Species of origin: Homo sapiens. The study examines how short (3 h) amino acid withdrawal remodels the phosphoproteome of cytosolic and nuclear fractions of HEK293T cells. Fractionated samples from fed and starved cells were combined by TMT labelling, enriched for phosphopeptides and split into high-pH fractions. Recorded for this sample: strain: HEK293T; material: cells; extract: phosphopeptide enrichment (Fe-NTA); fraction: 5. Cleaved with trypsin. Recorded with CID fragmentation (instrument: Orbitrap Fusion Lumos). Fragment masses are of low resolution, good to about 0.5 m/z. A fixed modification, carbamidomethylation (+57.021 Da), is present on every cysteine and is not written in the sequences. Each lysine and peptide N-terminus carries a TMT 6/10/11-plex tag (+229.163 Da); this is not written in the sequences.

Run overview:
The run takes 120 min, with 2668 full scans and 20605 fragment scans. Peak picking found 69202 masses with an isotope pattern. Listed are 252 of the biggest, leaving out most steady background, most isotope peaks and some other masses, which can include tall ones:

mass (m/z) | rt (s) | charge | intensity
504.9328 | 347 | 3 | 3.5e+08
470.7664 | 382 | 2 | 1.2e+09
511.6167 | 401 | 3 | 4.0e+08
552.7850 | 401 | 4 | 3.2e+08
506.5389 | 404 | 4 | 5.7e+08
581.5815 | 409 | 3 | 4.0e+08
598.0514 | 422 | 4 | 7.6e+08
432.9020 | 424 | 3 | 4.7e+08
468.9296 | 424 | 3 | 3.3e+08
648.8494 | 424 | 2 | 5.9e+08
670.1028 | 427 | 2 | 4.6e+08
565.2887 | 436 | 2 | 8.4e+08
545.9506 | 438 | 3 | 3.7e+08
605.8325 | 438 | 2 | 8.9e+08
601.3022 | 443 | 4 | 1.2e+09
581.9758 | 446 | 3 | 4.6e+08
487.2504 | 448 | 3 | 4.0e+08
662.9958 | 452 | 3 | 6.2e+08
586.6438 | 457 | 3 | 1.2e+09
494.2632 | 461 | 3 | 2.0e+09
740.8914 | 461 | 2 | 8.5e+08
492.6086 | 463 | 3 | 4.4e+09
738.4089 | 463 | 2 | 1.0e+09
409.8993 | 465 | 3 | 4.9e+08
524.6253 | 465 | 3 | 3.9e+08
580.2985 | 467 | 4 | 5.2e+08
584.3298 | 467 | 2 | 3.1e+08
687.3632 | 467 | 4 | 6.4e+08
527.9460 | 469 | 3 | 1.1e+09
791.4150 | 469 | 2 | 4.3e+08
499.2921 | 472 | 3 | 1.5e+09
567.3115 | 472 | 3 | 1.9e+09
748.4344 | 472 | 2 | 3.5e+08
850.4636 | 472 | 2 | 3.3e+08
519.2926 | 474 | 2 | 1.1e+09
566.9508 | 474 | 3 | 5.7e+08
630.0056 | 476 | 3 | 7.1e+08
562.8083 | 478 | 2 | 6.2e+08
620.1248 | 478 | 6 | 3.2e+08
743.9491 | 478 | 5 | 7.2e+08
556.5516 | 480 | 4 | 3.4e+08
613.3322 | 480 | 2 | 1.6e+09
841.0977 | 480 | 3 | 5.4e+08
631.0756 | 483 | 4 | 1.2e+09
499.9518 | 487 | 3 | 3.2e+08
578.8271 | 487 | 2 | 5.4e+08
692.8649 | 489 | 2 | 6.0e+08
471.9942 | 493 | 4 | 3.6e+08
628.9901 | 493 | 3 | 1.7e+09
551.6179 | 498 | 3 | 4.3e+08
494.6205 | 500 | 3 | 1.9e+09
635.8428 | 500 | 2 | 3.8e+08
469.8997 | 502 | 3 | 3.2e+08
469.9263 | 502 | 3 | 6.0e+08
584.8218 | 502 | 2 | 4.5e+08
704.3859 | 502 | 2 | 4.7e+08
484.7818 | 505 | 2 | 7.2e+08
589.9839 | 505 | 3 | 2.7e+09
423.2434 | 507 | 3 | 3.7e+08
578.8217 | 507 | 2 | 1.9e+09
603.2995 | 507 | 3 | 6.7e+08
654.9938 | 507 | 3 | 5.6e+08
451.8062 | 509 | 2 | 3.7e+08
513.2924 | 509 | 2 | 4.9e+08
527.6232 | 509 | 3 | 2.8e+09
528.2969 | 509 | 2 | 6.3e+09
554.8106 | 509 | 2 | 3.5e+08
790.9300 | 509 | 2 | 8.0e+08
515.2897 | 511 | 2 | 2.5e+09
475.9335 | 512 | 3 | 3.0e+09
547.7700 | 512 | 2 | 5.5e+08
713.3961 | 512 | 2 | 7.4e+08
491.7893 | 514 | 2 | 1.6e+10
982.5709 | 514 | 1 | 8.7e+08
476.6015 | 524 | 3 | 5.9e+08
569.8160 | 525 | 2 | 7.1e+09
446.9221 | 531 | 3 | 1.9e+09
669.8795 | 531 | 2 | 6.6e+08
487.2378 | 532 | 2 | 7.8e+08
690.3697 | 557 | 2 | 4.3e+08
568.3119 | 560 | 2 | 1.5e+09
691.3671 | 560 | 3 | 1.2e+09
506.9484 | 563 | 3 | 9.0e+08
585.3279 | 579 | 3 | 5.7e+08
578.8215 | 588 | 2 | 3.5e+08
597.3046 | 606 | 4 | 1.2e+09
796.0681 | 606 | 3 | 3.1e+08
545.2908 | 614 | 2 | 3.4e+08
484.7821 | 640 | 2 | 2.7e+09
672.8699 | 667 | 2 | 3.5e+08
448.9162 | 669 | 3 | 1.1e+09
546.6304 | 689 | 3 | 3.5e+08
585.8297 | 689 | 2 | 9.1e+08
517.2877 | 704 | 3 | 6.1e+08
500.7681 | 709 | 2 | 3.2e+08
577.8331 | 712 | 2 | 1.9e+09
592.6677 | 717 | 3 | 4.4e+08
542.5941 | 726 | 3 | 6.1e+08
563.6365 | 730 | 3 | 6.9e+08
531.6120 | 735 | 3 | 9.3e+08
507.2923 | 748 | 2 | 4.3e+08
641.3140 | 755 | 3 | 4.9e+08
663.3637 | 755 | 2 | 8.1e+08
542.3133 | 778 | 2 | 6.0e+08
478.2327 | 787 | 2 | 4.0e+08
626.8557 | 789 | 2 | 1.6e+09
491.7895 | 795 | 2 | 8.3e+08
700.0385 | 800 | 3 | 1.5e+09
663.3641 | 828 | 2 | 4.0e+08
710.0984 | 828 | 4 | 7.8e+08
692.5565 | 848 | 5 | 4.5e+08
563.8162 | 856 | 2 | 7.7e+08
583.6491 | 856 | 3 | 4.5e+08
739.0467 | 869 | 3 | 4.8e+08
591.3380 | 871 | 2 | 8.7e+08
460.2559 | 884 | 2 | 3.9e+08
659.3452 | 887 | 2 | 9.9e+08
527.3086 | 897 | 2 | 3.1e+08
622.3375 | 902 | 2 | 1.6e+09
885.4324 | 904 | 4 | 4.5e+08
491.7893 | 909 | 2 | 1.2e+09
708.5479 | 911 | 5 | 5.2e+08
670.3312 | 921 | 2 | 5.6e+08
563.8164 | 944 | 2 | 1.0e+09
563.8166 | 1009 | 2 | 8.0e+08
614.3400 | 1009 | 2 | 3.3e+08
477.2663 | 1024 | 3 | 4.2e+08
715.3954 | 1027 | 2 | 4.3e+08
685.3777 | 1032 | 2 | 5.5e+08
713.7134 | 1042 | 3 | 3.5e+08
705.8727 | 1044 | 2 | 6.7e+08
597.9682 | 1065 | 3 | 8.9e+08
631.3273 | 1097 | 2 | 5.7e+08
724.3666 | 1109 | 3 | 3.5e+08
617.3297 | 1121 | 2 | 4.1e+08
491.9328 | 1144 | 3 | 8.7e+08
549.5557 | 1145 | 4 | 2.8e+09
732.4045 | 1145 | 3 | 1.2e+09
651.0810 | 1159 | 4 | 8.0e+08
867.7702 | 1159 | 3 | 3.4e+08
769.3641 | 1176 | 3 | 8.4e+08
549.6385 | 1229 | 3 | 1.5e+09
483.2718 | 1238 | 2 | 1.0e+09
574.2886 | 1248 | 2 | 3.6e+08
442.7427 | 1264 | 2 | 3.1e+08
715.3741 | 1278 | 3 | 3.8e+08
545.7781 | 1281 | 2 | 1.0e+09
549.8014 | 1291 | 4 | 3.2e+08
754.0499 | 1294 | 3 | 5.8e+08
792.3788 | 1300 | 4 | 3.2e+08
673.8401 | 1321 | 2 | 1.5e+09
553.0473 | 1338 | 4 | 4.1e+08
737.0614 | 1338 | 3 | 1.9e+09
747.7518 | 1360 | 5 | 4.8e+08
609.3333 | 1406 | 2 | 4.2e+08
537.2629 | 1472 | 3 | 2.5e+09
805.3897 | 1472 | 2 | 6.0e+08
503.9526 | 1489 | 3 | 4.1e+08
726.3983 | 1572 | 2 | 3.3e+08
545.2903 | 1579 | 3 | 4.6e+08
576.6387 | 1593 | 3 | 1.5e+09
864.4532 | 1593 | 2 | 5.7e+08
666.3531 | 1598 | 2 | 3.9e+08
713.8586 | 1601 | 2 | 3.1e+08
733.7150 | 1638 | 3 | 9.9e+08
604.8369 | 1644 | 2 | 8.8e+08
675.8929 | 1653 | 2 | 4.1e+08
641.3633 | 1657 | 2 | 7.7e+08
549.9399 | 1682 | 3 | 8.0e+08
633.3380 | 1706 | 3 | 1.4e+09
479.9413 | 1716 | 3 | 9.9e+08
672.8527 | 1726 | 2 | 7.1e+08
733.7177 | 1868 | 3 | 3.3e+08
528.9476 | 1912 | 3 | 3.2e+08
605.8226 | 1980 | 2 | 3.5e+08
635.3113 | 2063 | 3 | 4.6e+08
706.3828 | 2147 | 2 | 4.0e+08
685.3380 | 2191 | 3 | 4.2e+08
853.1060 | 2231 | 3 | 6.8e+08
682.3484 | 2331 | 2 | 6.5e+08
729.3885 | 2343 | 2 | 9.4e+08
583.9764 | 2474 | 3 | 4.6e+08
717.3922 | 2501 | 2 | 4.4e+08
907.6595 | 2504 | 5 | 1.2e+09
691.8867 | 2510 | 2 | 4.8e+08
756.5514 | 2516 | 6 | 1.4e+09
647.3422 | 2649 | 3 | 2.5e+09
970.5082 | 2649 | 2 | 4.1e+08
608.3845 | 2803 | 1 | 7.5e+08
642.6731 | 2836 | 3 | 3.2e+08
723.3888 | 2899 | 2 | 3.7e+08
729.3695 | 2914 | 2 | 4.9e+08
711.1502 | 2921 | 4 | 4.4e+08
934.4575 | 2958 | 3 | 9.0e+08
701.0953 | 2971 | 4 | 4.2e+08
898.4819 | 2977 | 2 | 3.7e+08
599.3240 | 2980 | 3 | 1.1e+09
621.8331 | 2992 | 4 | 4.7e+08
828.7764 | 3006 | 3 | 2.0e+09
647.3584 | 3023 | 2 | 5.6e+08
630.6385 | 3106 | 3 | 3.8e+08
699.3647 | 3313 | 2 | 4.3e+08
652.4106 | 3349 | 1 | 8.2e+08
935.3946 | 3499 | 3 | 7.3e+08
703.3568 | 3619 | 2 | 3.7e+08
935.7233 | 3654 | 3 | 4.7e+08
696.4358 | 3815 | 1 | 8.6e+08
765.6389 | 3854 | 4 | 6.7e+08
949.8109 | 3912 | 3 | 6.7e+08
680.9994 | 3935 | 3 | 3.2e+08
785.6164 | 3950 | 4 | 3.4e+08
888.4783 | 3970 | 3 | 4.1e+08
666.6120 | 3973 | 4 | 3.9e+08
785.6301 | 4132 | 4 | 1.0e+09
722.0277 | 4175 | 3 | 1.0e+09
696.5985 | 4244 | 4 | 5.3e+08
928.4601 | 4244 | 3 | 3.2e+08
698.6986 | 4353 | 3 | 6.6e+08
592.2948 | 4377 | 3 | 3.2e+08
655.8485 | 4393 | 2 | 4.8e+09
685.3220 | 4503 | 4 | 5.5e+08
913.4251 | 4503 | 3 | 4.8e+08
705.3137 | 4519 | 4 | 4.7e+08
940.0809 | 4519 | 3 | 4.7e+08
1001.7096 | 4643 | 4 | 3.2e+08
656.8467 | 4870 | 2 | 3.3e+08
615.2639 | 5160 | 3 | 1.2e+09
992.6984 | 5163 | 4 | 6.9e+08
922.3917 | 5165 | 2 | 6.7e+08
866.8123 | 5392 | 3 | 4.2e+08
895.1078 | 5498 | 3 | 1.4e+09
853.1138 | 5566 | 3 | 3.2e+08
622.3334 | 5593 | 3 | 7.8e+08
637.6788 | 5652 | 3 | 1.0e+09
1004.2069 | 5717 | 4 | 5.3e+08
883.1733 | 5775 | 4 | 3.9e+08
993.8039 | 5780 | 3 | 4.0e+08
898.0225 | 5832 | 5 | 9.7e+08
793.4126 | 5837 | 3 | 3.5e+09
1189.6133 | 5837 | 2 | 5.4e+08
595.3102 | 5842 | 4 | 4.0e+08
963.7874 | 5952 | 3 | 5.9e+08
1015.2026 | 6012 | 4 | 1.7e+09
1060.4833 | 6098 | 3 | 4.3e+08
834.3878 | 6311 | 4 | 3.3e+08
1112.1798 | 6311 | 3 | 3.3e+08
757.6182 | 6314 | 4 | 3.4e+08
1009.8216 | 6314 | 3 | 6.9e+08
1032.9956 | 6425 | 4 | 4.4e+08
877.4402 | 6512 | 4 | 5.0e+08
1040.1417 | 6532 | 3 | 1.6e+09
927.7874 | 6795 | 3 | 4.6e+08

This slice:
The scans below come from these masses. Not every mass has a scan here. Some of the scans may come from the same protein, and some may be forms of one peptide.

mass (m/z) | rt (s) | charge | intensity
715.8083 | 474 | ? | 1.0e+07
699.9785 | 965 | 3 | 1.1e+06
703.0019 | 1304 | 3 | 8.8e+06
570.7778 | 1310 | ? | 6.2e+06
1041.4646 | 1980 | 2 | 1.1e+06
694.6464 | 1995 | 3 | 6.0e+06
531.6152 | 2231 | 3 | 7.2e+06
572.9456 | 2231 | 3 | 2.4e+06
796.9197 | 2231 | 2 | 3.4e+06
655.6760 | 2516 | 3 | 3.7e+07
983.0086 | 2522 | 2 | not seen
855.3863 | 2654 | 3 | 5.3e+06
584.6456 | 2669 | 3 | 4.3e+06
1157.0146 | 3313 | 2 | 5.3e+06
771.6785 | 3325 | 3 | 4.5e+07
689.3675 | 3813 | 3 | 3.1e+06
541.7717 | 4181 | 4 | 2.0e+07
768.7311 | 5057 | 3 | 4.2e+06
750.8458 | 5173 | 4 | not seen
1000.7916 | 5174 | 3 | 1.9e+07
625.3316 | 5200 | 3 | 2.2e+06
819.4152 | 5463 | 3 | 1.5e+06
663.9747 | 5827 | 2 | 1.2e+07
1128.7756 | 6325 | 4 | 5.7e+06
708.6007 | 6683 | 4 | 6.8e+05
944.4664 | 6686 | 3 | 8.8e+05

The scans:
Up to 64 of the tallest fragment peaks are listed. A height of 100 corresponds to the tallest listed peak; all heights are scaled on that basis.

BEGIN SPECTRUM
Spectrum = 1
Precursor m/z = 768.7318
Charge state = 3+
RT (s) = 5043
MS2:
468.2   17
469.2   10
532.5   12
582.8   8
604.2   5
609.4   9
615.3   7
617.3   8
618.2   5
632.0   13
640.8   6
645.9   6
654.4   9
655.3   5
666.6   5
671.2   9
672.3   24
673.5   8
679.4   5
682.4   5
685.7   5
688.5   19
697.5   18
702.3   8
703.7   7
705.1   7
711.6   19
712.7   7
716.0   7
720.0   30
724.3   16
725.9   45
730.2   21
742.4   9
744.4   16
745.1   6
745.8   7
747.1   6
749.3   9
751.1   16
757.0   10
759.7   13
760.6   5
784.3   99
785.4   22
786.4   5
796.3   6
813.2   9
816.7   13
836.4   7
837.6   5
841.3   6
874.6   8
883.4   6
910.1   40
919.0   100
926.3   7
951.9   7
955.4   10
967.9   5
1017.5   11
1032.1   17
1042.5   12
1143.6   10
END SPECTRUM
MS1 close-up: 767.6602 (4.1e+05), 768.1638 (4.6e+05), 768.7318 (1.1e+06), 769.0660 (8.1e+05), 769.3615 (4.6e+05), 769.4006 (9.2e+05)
Proposed sequence: QVS[+79.9663]ASELHTSGILGPETLR
Assignment confidence: moderate, 70%
Other possibilities: QVSAS[+79.9663]ELHTSGILGPETLR, very low, 25%
The doubt is over which residue is modified.
From: Epiplakin (EPPK1, P58107)
Matched peaks for the leading candidate: b8-H3PO4 2+ = 532.5, b9-H3PO4 2+ = 582.8, y5 = 615.3, b9 2+ or y12-H2O 2+ = 632.0, y12 2+ = 640.8, y6-H2O = 654.4, y6-H2O M+1 = 655.3, y6 = 672.3, y6 M+1 = 673.5, y13 2+ = 697.5, b12-H3PO4 2+ = 711.6, b6-H3PO4 = 813.2, b13 2+ = 816.7, b7-H3PO4 = 926.3, y9 = 955.4, y10 = 1042.5, y11 = 1143.6

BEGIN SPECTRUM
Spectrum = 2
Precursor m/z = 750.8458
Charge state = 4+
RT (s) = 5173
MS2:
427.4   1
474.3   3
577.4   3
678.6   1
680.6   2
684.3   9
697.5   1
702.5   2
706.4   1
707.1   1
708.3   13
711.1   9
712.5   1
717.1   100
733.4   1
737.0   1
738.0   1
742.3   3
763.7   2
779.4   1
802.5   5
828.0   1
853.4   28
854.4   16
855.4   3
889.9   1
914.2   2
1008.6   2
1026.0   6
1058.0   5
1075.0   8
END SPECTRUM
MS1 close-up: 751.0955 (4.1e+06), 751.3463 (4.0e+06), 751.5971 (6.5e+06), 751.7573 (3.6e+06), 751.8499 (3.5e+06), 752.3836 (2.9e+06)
Proposed sequence: VTFFEPGS[+79.9663]GDENGTSNKEDEFR
Assignment confidence: moderate, 80%
Other possibilities: VTFFEPGSGDENGTS[+79.9663]NKEDEFR, very low, 5%
The doubt is over which residue is modified.
From: Double-stranded RNA-binding protein Staufen homolog 1 (STAU1, O95793)
Matched peaks for the leading candidate: b3 = 577.4, y17-H3PO4 3+ or y16 3+ = 684.3, y17-H2O 3+ or y17-NH3 3+ = 711.1, y17 3+ = 717.1, b5 = 853.4, b5 M+1 = 854.4, y14 2+ = 914.2

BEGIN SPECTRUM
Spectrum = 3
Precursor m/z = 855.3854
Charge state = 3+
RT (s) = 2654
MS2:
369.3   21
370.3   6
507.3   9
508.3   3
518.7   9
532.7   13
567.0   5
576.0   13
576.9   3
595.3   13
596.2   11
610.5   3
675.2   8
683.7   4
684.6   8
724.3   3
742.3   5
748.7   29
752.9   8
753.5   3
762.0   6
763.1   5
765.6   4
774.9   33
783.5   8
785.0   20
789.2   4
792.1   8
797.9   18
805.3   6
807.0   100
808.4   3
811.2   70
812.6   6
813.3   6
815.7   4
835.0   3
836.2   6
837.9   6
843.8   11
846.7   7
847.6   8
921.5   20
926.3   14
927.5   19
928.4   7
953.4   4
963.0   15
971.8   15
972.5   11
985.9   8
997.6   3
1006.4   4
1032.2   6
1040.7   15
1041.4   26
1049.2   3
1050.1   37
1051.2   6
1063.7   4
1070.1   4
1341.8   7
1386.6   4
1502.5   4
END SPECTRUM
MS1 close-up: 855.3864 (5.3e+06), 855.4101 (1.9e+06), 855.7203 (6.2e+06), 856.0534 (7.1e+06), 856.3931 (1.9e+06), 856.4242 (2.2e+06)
Proposed sequence: LHDFLAHSSEESEETSS[+79.9663]PPR
Assignment confidence: moderate, 75%
Other possibilities: LHDFLAHSSEESEET[+79.9663]SSPPR, very low, 15%; LHDFLAHSSEESEETS[+79.9663]SPPR, very low, 10%
The doubt is over which residue is modified.
From: Transcriptional regulator ATRX (ATRX, P46100)
Matched peaks for the leading candidate: y3 = 369.3, y3 M+1 = 370.3, b7 2+ = 532.7, b8 2+ = 576.0, b3 = 595.3, b10 2+ = 683.7, y6 = 724.3, b11 2+ = 748.7, b12 2+ = 792.1, y14-H2O 2+ or y14-NH3 2+ = 811.2, b13-H2O 2+ = 847.6, b6 = 926.3, b15 2+ = 971.8, b7 = 1063.7

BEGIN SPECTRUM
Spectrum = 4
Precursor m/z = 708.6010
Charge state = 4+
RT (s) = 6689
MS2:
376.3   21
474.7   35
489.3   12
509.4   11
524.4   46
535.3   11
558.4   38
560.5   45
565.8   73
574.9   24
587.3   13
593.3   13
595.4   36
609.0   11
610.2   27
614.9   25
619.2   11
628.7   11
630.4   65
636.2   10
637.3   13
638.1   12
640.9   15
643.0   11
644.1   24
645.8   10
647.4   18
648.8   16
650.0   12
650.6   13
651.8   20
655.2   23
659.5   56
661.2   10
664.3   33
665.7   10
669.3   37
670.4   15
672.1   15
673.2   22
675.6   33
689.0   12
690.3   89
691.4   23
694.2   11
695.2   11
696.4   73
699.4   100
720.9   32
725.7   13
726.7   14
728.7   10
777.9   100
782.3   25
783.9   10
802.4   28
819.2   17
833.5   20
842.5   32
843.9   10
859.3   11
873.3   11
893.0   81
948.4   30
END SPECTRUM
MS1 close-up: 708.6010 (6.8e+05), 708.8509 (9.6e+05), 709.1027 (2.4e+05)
Proposed sequence: VTFLEEVTEYYIS[+79.9663]GDEDRK
Assignment confidence: very high, 99%
From: Protein phosphatase 1 regulatory subunit 15B (PPP1R15B, Q5SWA1)
Matched peaks: y1 = 376.3, y6 2+ or b6 2+ = 474.7, y7 2+ = 558.4, y3 = 647.4, b4 = 690.3, b4 M+1 = 691.4, y9 2+ = 696.4, b10 2+ = 720.9, y10 2+ = 777.9, y11 2+ = 842.5, y12 2+ = 893.0, y6 or b6 = 948.4

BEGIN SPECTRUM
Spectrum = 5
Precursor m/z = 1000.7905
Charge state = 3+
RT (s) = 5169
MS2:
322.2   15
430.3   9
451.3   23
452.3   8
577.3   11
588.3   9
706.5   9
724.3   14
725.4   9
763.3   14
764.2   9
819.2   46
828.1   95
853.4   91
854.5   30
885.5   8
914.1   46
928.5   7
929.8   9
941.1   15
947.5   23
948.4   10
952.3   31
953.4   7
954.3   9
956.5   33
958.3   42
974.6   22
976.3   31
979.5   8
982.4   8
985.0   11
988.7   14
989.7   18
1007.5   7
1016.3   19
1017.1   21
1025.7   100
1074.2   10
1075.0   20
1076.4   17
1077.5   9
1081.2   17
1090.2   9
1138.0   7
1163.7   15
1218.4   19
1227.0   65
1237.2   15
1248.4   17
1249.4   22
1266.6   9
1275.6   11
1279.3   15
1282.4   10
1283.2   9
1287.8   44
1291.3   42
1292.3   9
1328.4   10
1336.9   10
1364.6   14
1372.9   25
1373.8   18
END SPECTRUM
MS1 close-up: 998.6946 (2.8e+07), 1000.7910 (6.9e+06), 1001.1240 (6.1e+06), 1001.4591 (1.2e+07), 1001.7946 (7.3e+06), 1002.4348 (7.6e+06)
Proposed sequence: VTFFEPGS[+79.9663]GDENGTSNKEDEFR
Assignment confidence: high, 90%
From: Double-stranded RNA-binding protein Staufen homolog 1 (STAU1, O95793)
Matched peaks: y2 = 322.2, b2 = 430.3, y3 = 451.3, y3 M+1 = 452.3, b3 = 577.3, y10 2+ or b4-H2O = 706.5, b4 = 724.3, y11 2+ = 763.3, y12 2+ = 828.1, b5 = 853.4, b5 M+1 = 854.5, y13 2+ = 885.5, y14 2+ = 914.1, a7 = 979.5, b7 = 1007.5, y16-H2O 2+ = 1017.1, y17-H3PO4 2+ or y16 2+ = 1025.7, y18-H3PO4 2+ = 1090.2, y19-H3PO4 2+ = 1163.7, b18 2+ = 1218.4, b19-H3PO4 2+ = 1227.0, y20-H3PO4 2+ = 1237.2, b19-H2O 2+ = 1266.6, b19 2+ = 1275.6, y21-H3PO4 2+ = 1287.8, b20-H3PO4 2+ = 1291.3, y21 2+ = 1336.9, b21-H3PO4 2+ = 1364.6

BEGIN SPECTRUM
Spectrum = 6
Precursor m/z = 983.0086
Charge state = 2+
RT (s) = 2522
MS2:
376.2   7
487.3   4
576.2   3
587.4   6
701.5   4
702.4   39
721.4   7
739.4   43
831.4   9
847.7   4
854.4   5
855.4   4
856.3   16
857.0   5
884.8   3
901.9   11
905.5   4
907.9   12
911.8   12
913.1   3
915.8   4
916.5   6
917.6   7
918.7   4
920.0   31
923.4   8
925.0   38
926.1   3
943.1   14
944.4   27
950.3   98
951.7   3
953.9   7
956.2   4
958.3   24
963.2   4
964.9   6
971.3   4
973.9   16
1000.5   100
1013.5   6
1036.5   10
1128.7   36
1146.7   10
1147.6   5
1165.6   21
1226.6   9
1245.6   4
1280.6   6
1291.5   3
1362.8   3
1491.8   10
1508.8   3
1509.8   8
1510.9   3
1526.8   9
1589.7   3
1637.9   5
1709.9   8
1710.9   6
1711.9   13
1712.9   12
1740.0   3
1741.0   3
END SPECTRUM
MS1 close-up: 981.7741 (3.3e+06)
Proposed sequence: KDELS[+79.9663]DYAEK
Assignment confidence: very high, 99%
From: Transcriptional regulator ATRX (ATRX, P46100)
Matched peaks: y1 = 376.2, y2-H2O = 487.3, y3 = 576.2, b1 = 587.4, b2 = 702.4, y4-H2O = 721.4, y4 = 739.4, b3 = 831.4, y5 = 854.4, a4 = 916.5, y6-H3PO4 = 923.4, b4 = 944.4, precursor-H2O 2+ = 973.9, b5-H3PO4 = 1013.5, y7-H3PO4 = 1036.5, b6-H3PO4 = 1128.7, y8-H3PO4 = 1165.6, b6 = 1226.6, y8-H2O = 1245.6, y9-H3PO4 = 1280.6, b7-H3PO4 = 1291.5, b8-H3PO4 = 1362.8, b9-H3PO4 = 1491.8, b9 = 1589.7

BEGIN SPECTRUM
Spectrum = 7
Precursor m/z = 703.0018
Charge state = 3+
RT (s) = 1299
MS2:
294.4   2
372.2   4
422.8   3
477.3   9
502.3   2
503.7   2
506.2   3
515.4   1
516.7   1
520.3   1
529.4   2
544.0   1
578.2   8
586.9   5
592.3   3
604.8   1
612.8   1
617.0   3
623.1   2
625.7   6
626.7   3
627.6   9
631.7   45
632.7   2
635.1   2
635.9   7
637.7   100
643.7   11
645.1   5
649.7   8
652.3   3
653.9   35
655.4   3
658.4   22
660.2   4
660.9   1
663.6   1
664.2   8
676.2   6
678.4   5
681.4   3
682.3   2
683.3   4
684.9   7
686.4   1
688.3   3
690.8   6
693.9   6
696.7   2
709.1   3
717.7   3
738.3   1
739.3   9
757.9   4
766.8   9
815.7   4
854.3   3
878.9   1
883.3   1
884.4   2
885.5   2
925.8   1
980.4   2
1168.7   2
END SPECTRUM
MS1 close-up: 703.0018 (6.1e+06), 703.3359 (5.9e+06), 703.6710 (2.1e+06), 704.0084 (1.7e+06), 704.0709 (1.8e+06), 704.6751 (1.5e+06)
Proposed sequence: KSS[+79.9663]TSGS[+79.9663]DFDTK
Assignment confidence: low, 40%
Other possibilities: KS[+79.9663]STSGS[+79.9663]DFDTK, very low, 25%; KSS[+79.9663]TS[+79.9663]GSDFDTK, very low, 15%; KS[+79.9663]STS[+79.9663]GSDFDTK, very low, 10%
The doubt is over which residue is modified.
From: Transcriptional regulator ATRX (ATRX, P46100)
Matched peaks for the leading candidate: b3-H3PO4 2+ = 372.2, b4-H3PO4 2+ = 422.8, y2 = 477.3, b7-H3PO4 2+ = 578.2, y3 = 592.3, b7 2+ = 627.6, b8-H3PO4 2+ = 635.9, b8 2+ = 684.9, y4 = 739.3, b10-H3PO4 2+ = 766.8, y5 = 854.3

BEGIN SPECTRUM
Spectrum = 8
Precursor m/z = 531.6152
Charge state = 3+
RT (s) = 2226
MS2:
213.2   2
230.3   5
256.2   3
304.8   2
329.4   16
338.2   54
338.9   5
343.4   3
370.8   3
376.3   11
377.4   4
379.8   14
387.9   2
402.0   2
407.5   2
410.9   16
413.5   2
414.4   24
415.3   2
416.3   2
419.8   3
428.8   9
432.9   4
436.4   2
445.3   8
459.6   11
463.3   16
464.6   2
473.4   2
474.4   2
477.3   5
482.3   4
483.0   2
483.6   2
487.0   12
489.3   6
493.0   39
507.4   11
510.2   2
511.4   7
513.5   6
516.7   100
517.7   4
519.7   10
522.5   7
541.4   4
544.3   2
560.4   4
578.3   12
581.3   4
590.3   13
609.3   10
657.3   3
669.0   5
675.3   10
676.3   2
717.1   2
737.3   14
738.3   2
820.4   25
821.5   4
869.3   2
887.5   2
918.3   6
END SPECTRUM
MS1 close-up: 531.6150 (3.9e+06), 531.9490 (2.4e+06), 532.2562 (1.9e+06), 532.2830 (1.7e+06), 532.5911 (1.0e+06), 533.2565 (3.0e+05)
Proposed sequence: IAPPET[+79.9663]PDSK
Assignment confidence: very high, 99%
From: Insulin-like growth factor 2 mRNA-binding protein 1 (IGF2BP1, Q9NZI8)
Matched peaks: y4 2+ = 338.2, y1 = 376.3, y5-H3PO4 2+ = 379.8, b6-H3PO4 2+ = 410.9, b2 = 414.4, b2 M+1 = 415.3, y5 2+ = 428.8, y2-H2O = 445.3, b6 2+ or b7-H3PO4 2+ = 459.6, y2 = 463.3, y7-H3PO4 2+ or y6 2+ = 493.0, b3 = 511.4, b8-H3PO4 2+ = 516.7, y3 = 578.3, y8 2+ or b4-H2O = 590.3, b9 2+ = 609.3, y4-H2O = 657.3, y4 = 675.3, y4 M+1 = 676.3, b5 = 737.3, b5 M+1 = 738.3, b6-H3PO4 = 820.4, b6-H3PO4 M+1 = 821.5, y6-H3PO4 = 887.5, b6 = 918.3

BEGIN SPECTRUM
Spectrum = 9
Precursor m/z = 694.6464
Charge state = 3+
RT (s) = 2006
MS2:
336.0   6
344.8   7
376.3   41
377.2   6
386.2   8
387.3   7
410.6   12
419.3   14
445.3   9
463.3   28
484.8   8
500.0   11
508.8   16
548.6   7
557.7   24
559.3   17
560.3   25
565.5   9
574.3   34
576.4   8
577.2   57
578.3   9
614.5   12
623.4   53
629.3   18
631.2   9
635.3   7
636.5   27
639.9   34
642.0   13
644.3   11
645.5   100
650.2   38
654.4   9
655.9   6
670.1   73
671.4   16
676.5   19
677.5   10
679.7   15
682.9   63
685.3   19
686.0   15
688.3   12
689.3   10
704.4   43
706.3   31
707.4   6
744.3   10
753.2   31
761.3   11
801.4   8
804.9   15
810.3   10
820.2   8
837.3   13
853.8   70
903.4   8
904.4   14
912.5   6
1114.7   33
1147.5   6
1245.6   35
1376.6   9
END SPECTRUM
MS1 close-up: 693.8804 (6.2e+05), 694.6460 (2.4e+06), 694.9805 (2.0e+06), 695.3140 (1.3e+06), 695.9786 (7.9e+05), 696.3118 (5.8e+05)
Proposed sequence: ISGSGS[+79.9663]NSDMMENSK
Assignment confidence: low, 40%
Other possibilities: IS[+79.9663]GSGSNSDMMENSK, very low, 25%; ISGSGSNS[+79.9663]DMMENSK, very low, 15%; ISGS[+79.9663]GSNSDMMENSK, very low, 15%
The doubt is over which residue is modified.
From: Transcriptional regulator ATRX (ATRX, P46100)
Matched peaks for the leading candidate: y1 = 376.3, y1 M+1 = 377.2, y5 2+ = 419.3, y2-H2O = 445.3, y2 = 463.3, y6 2+ = 484.8, b9-H3PO4 2+ = 508.8, b9 2+ = 557.7, y3-H2O = 559.3, y3-NH3 = 560.3, b4 = 574.3, y3 = 577.2, y3 M+1 = 578.3, b10-H2O 2+ = 614.5, b10 2+ = 623.4, b5 = 631.2, b11-H3PO4 2+ = 639.9, y4-H2O = 688.3, b12-H3PO4 2+ = 704.4, y4 = 706.3, y4 M+1 = 707.4, b12-H2O 2+ = 744.3, b12 2+ = 753.2, b13-H3PO4 2+ = 761.3, b13-H2O 2+ = 801.4, b14-H3PO4 2+ = 804.9, b13 2+ = 810.3, y5 = 837.3, b14 2+ = 853.8, b7 = 912.5, b9 = 1114.7, b10-H3PO4 = 1147.5, b10 = 1245.6, b11 = 1376.6

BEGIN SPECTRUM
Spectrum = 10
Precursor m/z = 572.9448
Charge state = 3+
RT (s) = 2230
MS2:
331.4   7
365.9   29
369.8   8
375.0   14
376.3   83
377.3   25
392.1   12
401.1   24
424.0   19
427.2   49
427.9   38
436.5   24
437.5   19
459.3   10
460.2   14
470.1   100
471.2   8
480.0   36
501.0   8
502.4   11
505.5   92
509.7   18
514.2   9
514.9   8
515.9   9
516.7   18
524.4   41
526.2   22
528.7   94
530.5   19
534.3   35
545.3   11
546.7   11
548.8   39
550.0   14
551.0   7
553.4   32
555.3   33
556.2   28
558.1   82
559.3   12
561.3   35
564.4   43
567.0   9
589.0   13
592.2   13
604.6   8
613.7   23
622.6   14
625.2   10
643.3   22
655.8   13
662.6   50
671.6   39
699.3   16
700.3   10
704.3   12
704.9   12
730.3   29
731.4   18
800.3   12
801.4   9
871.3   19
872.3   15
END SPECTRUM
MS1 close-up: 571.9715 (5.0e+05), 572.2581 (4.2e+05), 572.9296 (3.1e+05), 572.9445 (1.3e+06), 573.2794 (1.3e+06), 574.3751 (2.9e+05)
Proposed sequence: DAPWTASS[+79.9663]SEK
Assignment confidence: moderate, 70%
Other possibilities: DAPWTAS[+79.9663]SSEK, very low, 20%
The doubt is over which residue is modified.
From: Vigilin (HDLBP, Q00341)
Matched peaks for the leading candidate: y4-H3PO4 2+ = 331.4, y1 = 376.3, y1 M+1 = 377.3, y5 2+ = 424.0, b6-H2O 2+ = 427.2, b6 2+ = 436.5, y6 2+ = 459.3, b7 2+ = 480.0, y2 = 505.5, y7 2+ = 509.7, b9-H3PO4 2+ = 558.1, y3 = 592.2, b10 2+ = 671.6, b4 = 699.3, b5 = 800.3, b6 = 871.3

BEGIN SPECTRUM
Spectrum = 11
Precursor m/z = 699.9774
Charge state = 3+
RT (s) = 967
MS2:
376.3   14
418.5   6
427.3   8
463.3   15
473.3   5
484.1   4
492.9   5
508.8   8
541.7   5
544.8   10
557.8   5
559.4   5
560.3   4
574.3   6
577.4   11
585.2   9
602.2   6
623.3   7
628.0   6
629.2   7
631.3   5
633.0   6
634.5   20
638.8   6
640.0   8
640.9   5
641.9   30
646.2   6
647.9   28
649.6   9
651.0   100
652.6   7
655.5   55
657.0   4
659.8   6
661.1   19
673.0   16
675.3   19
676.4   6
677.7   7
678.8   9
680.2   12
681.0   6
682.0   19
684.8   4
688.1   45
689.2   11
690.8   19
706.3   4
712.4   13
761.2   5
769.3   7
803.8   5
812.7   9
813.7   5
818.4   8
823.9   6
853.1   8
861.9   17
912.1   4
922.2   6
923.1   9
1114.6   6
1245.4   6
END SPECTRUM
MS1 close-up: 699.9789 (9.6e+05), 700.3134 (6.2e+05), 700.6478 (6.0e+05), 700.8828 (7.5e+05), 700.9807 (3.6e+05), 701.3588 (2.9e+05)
Proposed sequence: ISGSGSNS[+79.9663]DMM[+15.9949]ENSK
Assignment confidence: moderate, 70%
Other possibilities: ISGSGS[+79.9663]NSDMM[+15.9949]ENSK, very low, 15%; ISGS[+79.9663]GSNSDMM[+15.9949]ENSK, very low, 5%; IS[+79.9663]GSGSNSDMM[+15.9949]ENSK, very low, 5%
The doubt is over which residue is modified.
From: Transcriptional regulator ATRX (ATRX, P46100)
Matched peaks for the leading candidate: y1 = 376.3, y5 2+ = 427.3, y2 = 463.3, b9-H3PO4 2+ = 508.8, b9 2+ = 557.8, y3-H2O = 559.4, y3 = 577.4, y8-H3PO4 2+ = 585.2, b10 2+ = 623.3, b5 = 631.3, y9-H3PO4 2+ = 641.9, b11-H3PO4 2+ = 647.9, y9-H2O 2+ = 682.0, b11-H2O 2+ = 688.1, y9 2+ = 690.8, y4 = 706.3, b12-H3PO4 2+ = 712.4, b13-H3PO4 2+ = 769.3, b14-H3PO4 2+ = 812.7, b13 2+ = 818.4, b14 2+ = 861.9, b9 = 1114.6

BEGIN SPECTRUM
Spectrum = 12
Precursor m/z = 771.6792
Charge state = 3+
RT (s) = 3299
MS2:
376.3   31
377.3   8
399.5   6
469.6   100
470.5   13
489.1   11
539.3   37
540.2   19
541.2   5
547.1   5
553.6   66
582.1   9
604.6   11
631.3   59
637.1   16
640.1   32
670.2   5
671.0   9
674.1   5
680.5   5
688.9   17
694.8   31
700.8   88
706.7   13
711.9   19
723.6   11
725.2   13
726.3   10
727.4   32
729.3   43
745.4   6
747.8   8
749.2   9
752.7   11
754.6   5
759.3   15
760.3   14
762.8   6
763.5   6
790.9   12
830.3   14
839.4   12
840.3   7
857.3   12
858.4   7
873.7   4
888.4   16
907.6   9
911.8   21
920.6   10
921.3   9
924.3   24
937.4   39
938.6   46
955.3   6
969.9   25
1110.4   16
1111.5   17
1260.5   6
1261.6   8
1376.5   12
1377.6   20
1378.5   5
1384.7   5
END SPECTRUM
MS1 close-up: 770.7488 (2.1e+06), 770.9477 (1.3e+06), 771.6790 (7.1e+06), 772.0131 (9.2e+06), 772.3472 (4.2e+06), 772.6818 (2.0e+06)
Proposed sequence: ATSS[+79.9663]SNPSS[+79.9663]PAPDWYK
Assignment confidence: low, 45%
Other possibilities: ATS[+79.9663]SSNPSS[+79.9663]PAPDWYK, very low, 15%; ATSSS[+79.9663]NPSS[+79.9663]PAPDWYK, very low, 15%; ATSS[+79.9663]SNPS[+79.9663]SPAPDWYK, very low, 10%
The doubt is over which residue is modified.
From: Transcriptional regulator ATRX (ATRX, P46100)
Matched peaks for the leading candidate: y1 = 376.3, y1 M+1 = 377.3, y5 2+ = 469.6, b3 = 489.1, y2 = 539.3, y7 2+ = 553.6, b9 2+ or b10-H3PO4 2+ = 604.6, y9-H3PO4 2+ = 631.3, y8 2+ = 637.1, b11-H3PO4 2+ = 640.1, b11 2+ = 688.9, y3 or b5-H2O = 725.2, y10 2+ = 729.3, b6-H3PO4 = 759.3, b6 = 857.3, b6 M+1 = 858.4, y14-H3PO4 2+ = 907.6, b15-H3PO4 2+ or y5-NH3 = 920.6, y5 = 937.4, b15 2+ = 969.9, b9-H3PO4 = 1110.4, y9-H3PO4 = 1261.6, b11 = 1376.5

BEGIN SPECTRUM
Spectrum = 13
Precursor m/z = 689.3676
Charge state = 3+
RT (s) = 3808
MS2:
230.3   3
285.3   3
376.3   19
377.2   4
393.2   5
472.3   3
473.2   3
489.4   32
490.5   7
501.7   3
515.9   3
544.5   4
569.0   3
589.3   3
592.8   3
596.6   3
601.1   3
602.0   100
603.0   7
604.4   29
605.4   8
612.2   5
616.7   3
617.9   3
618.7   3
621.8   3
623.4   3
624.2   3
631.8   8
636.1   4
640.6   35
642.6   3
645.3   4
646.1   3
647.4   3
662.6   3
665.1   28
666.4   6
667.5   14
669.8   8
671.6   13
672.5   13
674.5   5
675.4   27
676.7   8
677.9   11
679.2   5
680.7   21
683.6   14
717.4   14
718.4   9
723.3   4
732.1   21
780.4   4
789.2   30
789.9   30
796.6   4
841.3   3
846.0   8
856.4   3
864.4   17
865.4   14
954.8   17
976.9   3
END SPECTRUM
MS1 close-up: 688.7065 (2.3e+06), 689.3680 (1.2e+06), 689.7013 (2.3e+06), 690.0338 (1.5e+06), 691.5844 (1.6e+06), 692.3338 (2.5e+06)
Proposed sequence: RNS[-18.0106]SEASSGDFLDLK
Assignment confidence: low, 50%
Other possibilities: RNSS[-18.0106]EASSGDFLDLK, very low, 25%; RNSSE[-18.0106]ASSGDFLDLK, very low, 5%
The doubt is over which residue is modified.
From: Jupiter microtubule associated homolog 1 (JPT1, Q9UK76), if the peptide is right
Matched peaks for the leading candidate: y1 = 376.3, y1 M+1 = 377.2, b5 2+ = 393.2, y2 = 489.4, b8 2+ = 515.9, b10 2+ = 602.0, y3 = 604.4, y3 M+1 = 605.4, b11 2+ = 675.4, precursor-H2O 3+ = 683.6, y4 = 717.4, y4 M+1 = 718.4, b12 2+ = 732.1, b13 2+ = 789.2, b14 2+ = 846.0, b6 = 856.4, y5 = 864.4

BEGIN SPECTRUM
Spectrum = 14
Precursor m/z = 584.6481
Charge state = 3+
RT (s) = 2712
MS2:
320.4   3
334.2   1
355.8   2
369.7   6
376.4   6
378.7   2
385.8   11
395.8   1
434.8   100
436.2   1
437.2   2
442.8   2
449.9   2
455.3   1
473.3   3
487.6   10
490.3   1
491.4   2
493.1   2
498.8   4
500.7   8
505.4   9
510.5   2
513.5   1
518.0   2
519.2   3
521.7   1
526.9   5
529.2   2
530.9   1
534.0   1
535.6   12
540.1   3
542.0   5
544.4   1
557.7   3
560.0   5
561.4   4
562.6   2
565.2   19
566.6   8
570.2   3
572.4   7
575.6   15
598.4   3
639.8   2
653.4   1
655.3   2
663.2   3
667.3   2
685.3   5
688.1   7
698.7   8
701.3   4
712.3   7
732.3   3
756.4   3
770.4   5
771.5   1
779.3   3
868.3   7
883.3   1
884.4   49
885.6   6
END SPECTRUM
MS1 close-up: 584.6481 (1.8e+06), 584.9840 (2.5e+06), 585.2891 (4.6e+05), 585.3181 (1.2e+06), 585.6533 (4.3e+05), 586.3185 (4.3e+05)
Proposed sequence: TGPLSAQPS[+79.9663]VEK
Assignment confidence: very high, 99%
From: Centromere protein U (CENPU, Q71F23)
Matched peaks: y1 = 376.4, b6 2+ = 378.7, y5-H3PO4 2+ = 385.8, y5 2+ = 434.8, y6 2+ = 498.8, y2 = 505.4, b10-H3PO4 2+ = 575.6, b4 = 598.4, b5 = 685.3, b6 = 756.4, y5-H3PO4 = 770.4, y5-H3PO4 M+1 = 771.5, y5 = 868.3, b7 = 884.4, b7 M+1 = 885.6

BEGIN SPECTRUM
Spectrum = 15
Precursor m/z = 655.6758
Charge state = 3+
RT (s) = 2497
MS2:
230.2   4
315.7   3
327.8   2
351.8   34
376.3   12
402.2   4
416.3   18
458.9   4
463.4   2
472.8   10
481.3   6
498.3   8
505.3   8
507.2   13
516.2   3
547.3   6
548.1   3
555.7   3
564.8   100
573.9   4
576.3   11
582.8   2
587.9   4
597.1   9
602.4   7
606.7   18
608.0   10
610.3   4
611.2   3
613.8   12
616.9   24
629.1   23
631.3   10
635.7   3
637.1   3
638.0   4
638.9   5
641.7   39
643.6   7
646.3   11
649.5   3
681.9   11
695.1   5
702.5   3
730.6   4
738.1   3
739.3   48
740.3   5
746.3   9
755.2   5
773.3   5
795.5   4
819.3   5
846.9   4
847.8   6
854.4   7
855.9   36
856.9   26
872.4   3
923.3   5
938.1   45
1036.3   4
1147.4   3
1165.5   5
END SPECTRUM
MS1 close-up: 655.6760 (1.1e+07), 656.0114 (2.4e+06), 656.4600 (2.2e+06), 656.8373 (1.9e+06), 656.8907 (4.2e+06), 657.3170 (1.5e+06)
The same neutral mass as scan 6, at another charge and at about the same time. The peaks in common include scan 6's b2, y1, y3, y4 and y5.
Proposed sequence: KDELS[+79.9663]DYAEK
Assignment confidence: very high, 99%
From: Transcriptional regulator ATRX (ATRX, P46100)
Matched peaks: b2 2+ = 351.8, y1 = 376.3, b3 2+ = 416.3, b4 2+ = 472.8, y2 = 505.3, b5-H3PO4 2+ = 507.2, b6-H3PO4 2+ = 564.8, y3 = 576.3, b6 2+ = 613.8, b7-H3PO4 2+ = 646.3, b8-H3PO4 2+ = 681.9, b2 = 702.5, y4 = 739.3, y4 M+1 = 740.3, b9-H3PO4 2+ = 746.3, b9 2+ = 795.5, y5 = 854.4

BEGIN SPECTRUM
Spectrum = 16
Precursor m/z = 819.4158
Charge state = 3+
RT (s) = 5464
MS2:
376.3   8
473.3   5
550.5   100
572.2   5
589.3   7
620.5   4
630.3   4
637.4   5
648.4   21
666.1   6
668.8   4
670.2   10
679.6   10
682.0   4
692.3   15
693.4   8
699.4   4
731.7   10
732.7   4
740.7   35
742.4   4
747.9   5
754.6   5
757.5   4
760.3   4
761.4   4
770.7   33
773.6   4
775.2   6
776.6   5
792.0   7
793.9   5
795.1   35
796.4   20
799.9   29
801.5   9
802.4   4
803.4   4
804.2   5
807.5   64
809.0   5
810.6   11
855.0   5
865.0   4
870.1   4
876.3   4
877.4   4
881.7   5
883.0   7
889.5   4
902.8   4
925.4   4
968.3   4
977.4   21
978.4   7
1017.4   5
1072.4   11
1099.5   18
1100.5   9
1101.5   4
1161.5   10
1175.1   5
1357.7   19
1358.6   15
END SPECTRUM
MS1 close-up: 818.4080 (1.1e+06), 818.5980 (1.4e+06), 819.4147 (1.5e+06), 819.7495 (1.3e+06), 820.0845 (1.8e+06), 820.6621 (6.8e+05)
Proposed sequence: AEYVPSTPSPVPPST[+79.9663]PLLSAH
Assignment confidence: low, 55%
Other possibilities: AEYVPSTPSPVPPS[+79.9663]TPLLSAH, very low, 20%; AEYVPSTPSPVPPSTPLLS[+79.9663]AH, very low, 10%
The doubt is over which residue is modified.
From: Angiomotin (AMOT, Q4VCS5)
Matched peaks for the leading candidate: y10 2+ = 550.5, y6 = 637.4, y12 2+ = 648.4, b11-H2O 2+ = 670.2, b11 2+ = 679.6, b4 = 692.3, b4 M+1 = 693.4, y14 2+ = 740.7, b6 = 876.3, y17 2+ = 883.0, b7 = 977.4, b7 M+1 = 978.4, b18 2+ = 1072.4, y10 = 1099.5, y10 M+1 = 1100.5, b9 = 1161.5, b11 = 1357.7, b11 M+1 = 1358.6

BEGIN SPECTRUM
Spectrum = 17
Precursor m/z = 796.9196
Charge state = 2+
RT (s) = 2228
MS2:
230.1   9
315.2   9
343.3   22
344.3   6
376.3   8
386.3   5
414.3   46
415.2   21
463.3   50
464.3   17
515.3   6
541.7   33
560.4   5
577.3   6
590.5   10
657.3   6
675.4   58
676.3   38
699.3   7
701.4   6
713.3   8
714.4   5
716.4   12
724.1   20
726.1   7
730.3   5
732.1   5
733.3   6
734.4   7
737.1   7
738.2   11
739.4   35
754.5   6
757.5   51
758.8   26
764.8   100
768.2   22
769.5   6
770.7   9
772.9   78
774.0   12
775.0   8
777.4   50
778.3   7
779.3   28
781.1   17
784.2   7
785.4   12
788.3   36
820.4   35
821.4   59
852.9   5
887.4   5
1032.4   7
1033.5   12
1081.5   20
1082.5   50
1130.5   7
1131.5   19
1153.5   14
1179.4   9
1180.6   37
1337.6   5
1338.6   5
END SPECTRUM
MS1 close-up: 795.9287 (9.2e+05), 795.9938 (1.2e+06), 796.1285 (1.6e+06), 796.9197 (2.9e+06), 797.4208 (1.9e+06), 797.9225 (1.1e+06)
The same neutral mass as scan 8, in a different charge state and at about the same time. Recurring here: that scan's b2, y1, y2 and y4.
Proposed sequence: IAPPET[+79.9663]PDSK
Assignment confidence: very high, 99%
From: Insulin-like growth factor 2 mRNA-binding protein 1 (IGF2BP1, Q9NZI8)
Matched peaks: a1 = 315.2, b1 = 343.3, y1 = 376.3, a2 = 386.3, b2 = 414.3, y2 = 463.3, y2 M+1 = 464.3, y7 2+ or y8-H3PO4 2+ = 541.7, y3-H2O = 560.4, y8 2+ or b4-H2O = 590.5, y4 = 675.4, precursor-H2O 2+ = 788.3, b6-H3PO4 = 820.4, y6-H3PO4 = 887.4, b8-H3PO4 = 1032.4, y8-H3PO4 = 1081.5, y7 = 1082.5, b8 = 1130.5

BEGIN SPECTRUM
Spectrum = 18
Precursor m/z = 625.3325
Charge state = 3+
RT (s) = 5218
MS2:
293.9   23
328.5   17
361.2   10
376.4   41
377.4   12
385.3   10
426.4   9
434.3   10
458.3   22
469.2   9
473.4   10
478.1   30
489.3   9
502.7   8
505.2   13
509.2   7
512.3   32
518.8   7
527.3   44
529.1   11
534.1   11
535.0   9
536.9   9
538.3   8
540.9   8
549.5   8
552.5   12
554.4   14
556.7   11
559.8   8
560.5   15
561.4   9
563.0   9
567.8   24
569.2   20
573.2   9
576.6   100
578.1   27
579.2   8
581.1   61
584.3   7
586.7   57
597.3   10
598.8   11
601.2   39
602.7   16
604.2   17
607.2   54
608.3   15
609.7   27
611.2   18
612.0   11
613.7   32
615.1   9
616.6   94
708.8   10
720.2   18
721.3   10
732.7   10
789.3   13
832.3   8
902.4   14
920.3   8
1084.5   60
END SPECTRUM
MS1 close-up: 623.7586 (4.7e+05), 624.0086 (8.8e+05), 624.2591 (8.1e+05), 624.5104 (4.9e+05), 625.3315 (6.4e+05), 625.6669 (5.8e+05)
Proposed sequence: LT[+79.9663]PVSLSNS[+79.9663]PIK
Assignment confidence: high, 95%
From: Transcriptional regulator ATRX (ATRX, P46100)
Matched peaks: y3 2+ = 293.9, y1 = 376.4, y1 M+1 = 377.4, b2-H3PO4 = 426.4, y6 2+ = 478.1, y2 = 489.3, b8-H3PO4 2+ = 512.3, y8-H3PO4 2+ = 529.1, b8-H2O 2+ = 552.5, y8 2+ = 578.1, y3 = 586.7, b6 = 920.3

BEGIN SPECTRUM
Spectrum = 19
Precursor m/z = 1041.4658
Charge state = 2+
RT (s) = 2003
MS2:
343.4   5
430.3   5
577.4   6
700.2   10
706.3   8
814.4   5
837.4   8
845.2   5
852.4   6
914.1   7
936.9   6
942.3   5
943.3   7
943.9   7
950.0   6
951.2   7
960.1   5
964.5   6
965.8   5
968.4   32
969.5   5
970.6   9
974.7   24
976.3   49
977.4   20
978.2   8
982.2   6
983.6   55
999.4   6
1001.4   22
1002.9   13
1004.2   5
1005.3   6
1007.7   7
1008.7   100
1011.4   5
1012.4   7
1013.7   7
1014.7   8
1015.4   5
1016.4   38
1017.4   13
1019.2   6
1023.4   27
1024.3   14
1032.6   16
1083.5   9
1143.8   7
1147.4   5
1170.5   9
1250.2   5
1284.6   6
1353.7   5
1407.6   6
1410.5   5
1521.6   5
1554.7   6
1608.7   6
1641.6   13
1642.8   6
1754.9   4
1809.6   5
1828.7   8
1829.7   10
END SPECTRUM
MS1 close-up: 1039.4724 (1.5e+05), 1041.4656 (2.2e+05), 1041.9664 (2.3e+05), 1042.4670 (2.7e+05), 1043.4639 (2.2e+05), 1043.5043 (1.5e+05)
Proposed sequence: ISGSGS[+79.9663]NSDMMENSK
Assignment confidence: moderate, 65%
Other possibilities: ISGS[+79.9663]GSNSDMMENSK, very low, 30%
The doubt is over which residue is modified.
From: Transcriptional regulator ATRX (ATRX, P46100)
Matched peaks for the leading candidate: b1 = 343.4, b2 = 430.3, y3 = 577.4, b6-H3PO4 = 700.2, y4 = 706.3, b7-H3PO4 = 814.4, y5 = 837.4, y6 = 968.4, y6 M+1 = 969.5, b8 = 999.4, b9-H3PO4 = 1016.4, b9-H3PO4 M+1 = 1017.4, precursor-H2O 2+ = 1032.6, y7 = 1083.5, b10-H3PO4 = 1147.4, y8 = 1170.5, y9 = 1284.6, y10-H3PO4 = 1353.7, b12-H3PO4 = 1407.6, y11-H3PO4 = 1410.5, b13-H3PO4 = 1521.6, y13-H3PO4 = 1554.7, b14-H3PO4 = 1608.7, y14-H3PO4 = 1641.6

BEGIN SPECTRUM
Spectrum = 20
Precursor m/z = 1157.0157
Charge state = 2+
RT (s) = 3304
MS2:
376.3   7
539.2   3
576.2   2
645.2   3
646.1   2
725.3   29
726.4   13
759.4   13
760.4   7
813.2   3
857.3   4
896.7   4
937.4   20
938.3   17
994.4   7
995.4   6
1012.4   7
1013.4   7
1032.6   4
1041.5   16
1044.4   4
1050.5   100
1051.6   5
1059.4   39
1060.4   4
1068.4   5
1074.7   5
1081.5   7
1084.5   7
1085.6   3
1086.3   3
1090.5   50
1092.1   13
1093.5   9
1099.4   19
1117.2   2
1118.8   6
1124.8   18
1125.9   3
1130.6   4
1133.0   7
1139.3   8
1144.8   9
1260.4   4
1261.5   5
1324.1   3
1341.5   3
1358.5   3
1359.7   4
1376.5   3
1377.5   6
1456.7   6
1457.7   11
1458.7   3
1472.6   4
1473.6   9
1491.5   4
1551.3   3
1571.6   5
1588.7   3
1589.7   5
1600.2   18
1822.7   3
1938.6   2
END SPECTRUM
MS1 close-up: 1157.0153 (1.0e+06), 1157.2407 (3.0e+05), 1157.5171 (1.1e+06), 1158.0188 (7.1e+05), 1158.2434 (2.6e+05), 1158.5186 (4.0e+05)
Proposed sequence: ATSSS[+79.9663]NPSS[+79.9663]PAPDWYK
Assignment confidence: moderate, 65%
Other possibilities: ATS[+79.9663]SSNPSS[+79.9663]PAPDWYK, very low, 10%; ATSS[+79.9663]SNPSS[+79.9663]PAPDWYK, very low, 10%; AT[+79.9663]SSSNPSS[+79.9663]PAPDWYK, very low, 5%
The doubt is over which residue is modified.
From: Transcriptional regulator ATRX (ATRX, P46100)
Matched peaks for the leading candidate: y1 = 376.3, y2 = 539.2, b4 = 576.2, b5-H3PO4 = 645.2, y3 or b5-H2O = 725.3, b6-H3PO4 = 759.4, b6-H3PO4 M+1 = 760.4, b6 = 857.3, y5 or b7-NH3 = 937.4, b8 = 1041.5, y9-H3PO4 = 1261.5, y9-H2O = 1341.5, b11 = 1376.5, y11-H3PO4 = 1472.6, b12 = 1473.6, b13-NH3 = 1571.6, b13 = 1588.7

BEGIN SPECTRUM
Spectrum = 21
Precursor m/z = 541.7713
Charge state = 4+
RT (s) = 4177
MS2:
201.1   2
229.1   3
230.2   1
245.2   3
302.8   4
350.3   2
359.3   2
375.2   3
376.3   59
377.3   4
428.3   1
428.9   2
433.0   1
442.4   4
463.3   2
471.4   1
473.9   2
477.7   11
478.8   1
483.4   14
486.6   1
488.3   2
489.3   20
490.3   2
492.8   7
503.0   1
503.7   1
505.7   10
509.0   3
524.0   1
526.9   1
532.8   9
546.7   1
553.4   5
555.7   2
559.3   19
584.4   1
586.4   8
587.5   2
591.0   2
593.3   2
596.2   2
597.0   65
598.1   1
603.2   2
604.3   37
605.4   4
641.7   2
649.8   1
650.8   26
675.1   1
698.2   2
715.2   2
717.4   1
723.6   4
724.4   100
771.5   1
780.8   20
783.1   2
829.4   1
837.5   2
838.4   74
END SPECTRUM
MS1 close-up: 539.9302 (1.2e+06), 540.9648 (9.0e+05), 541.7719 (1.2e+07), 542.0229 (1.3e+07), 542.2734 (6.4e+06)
Proposed sequence: RNSS[+79.9663]EASSGDFLDLK
Assignment confidence: low, 60%
Other possibilities: RNS[+79.9663]SEASSGDFLDLK, very low, 30%; RNSSEASS[+79.9663]GDFLDLK, very low, 5%
The doubt is over which residue is modified.
From: Jupiter microtubule associated homolog 1 (JPT1, Q9UK76)
Matched peaks for the leading candidate: y2 2+ = 245.2, y3 2+ = 302.8, y1 = 376.3, y1 M+1 = 377.3, b5 2+ = 442.4, b6 2+ = 477.7, b2-NH3 = 483.4, y2 = 489.3, y2 M+1 = 490.3, y8-H2O 2+ = 553.4, b8-H2O 2+ = 555.7, a3 = 559.3, y3-H2O = 586.4, y3 = 604.3, y3 M+1 = 605.4, b10 2+ = 650.8, b11 2+ = 724.4, b13 2+ = 838.4

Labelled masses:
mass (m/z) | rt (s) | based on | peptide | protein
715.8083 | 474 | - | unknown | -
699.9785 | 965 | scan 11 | ISGSGSNS[+79.9663]DMM[+15.9949]ENSK (site uncertain) | ATRX
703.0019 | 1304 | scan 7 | KSS[+79.9663]TSGS[+79.9663]DFDTK (site uncertain) | ATRX
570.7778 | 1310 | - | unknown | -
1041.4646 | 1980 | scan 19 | ISGSGS[+79.9663]NSDMMENSK (site uncertain) | ATRX
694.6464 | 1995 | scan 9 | ISGSGS[+79.9663]NSDMMENSK (site uncertain) | ATRX
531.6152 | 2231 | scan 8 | IAPPET[+79.9663]PDSK | IGF2BP1
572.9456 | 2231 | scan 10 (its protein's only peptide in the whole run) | DAPWTASS[+79.9663]SEK (site uncertain) | HDLBP (rests on one peptide)
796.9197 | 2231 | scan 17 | IAPPET[+79.9663]PDSK | IGF2BP1
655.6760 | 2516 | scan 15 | KDELS[+79.9663]DYAEK | ATRX
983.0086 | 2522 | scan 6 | KDELS[+79.9663]DYAEK | ATRX
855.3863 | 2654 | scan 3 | LHDFLAHSSEESEETSS[+79.9663]PPR (site uncertain) | ATRX
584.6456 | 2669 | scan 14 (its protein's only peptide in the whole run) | TGPLSAQPS[+79.9663]VEK | CENPU (rests on one peptide)
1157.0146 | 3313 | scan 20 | ATSSS[+79.9663]NPSS[+79.9663]PAPDWYK (site uncertain) | ATRX
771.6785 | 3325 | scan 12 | ATSS[+79.9663]SNPSS[+79.9663]PAPDWYK (site uncertain) | ATRX
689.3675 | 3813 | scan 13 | RNS[-18.0106]SEASSGDFLDLK (uncertain) | JPT1, if the peptide is right
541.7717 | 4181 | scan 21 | RNSS[+79.9663]EASSGDFLDLK (site uncertain) | JPT1
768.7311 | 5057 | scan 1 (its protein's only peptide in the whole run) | QVS[+79.9663]ASELHTSGILGPETLR (site uncertain) | EPPK1 (rests on one peptide)
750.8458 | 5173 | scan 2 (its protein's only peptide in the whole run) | VTFFEPGS[+79.9663]GDENGTSNKEDEFR (site uncertain) | STAU1 (rests on one peptide)
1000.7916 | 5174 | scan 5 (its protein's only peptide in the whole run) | VTFFEPGS[+79.9663]GDENGTSNKEDEFR | STAU1 (rests on one peptide)
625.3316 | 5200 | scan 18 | LT[+79.9663]PVSLSNS[+79.9663]PIK | ATRX
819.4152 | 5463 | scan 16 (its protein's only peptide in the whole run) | AEYVPSTPSPVPPST[+79.9663]PLLSAH (site uncertain) | AMOT (rests on one peptide)
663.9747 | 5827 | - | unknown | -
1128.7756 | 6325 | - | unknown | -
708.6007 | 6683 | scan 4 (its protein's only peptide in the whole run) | VTFLEEVTEYYIS[+79.9663]GDEDRK | PPP1R15B (rests on one peptide)
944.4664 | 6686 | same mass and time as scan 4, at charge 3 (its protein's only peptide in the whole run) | VTFLEEVTEYYIS[+79.9663]GDEDRK | PPP1R15B (rests on one peptide)

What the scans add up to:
- Scans 3, 6, 7, 9, 11, 12, 15, 18, 19 and 20: 6 peptides of Transcriptional regulator ATRX (ATRX, P46100). These scans cover residues 18-37, 47-61, 590-601, 782-793, 1057-1066 and 1988-2003 of its 2492 residues.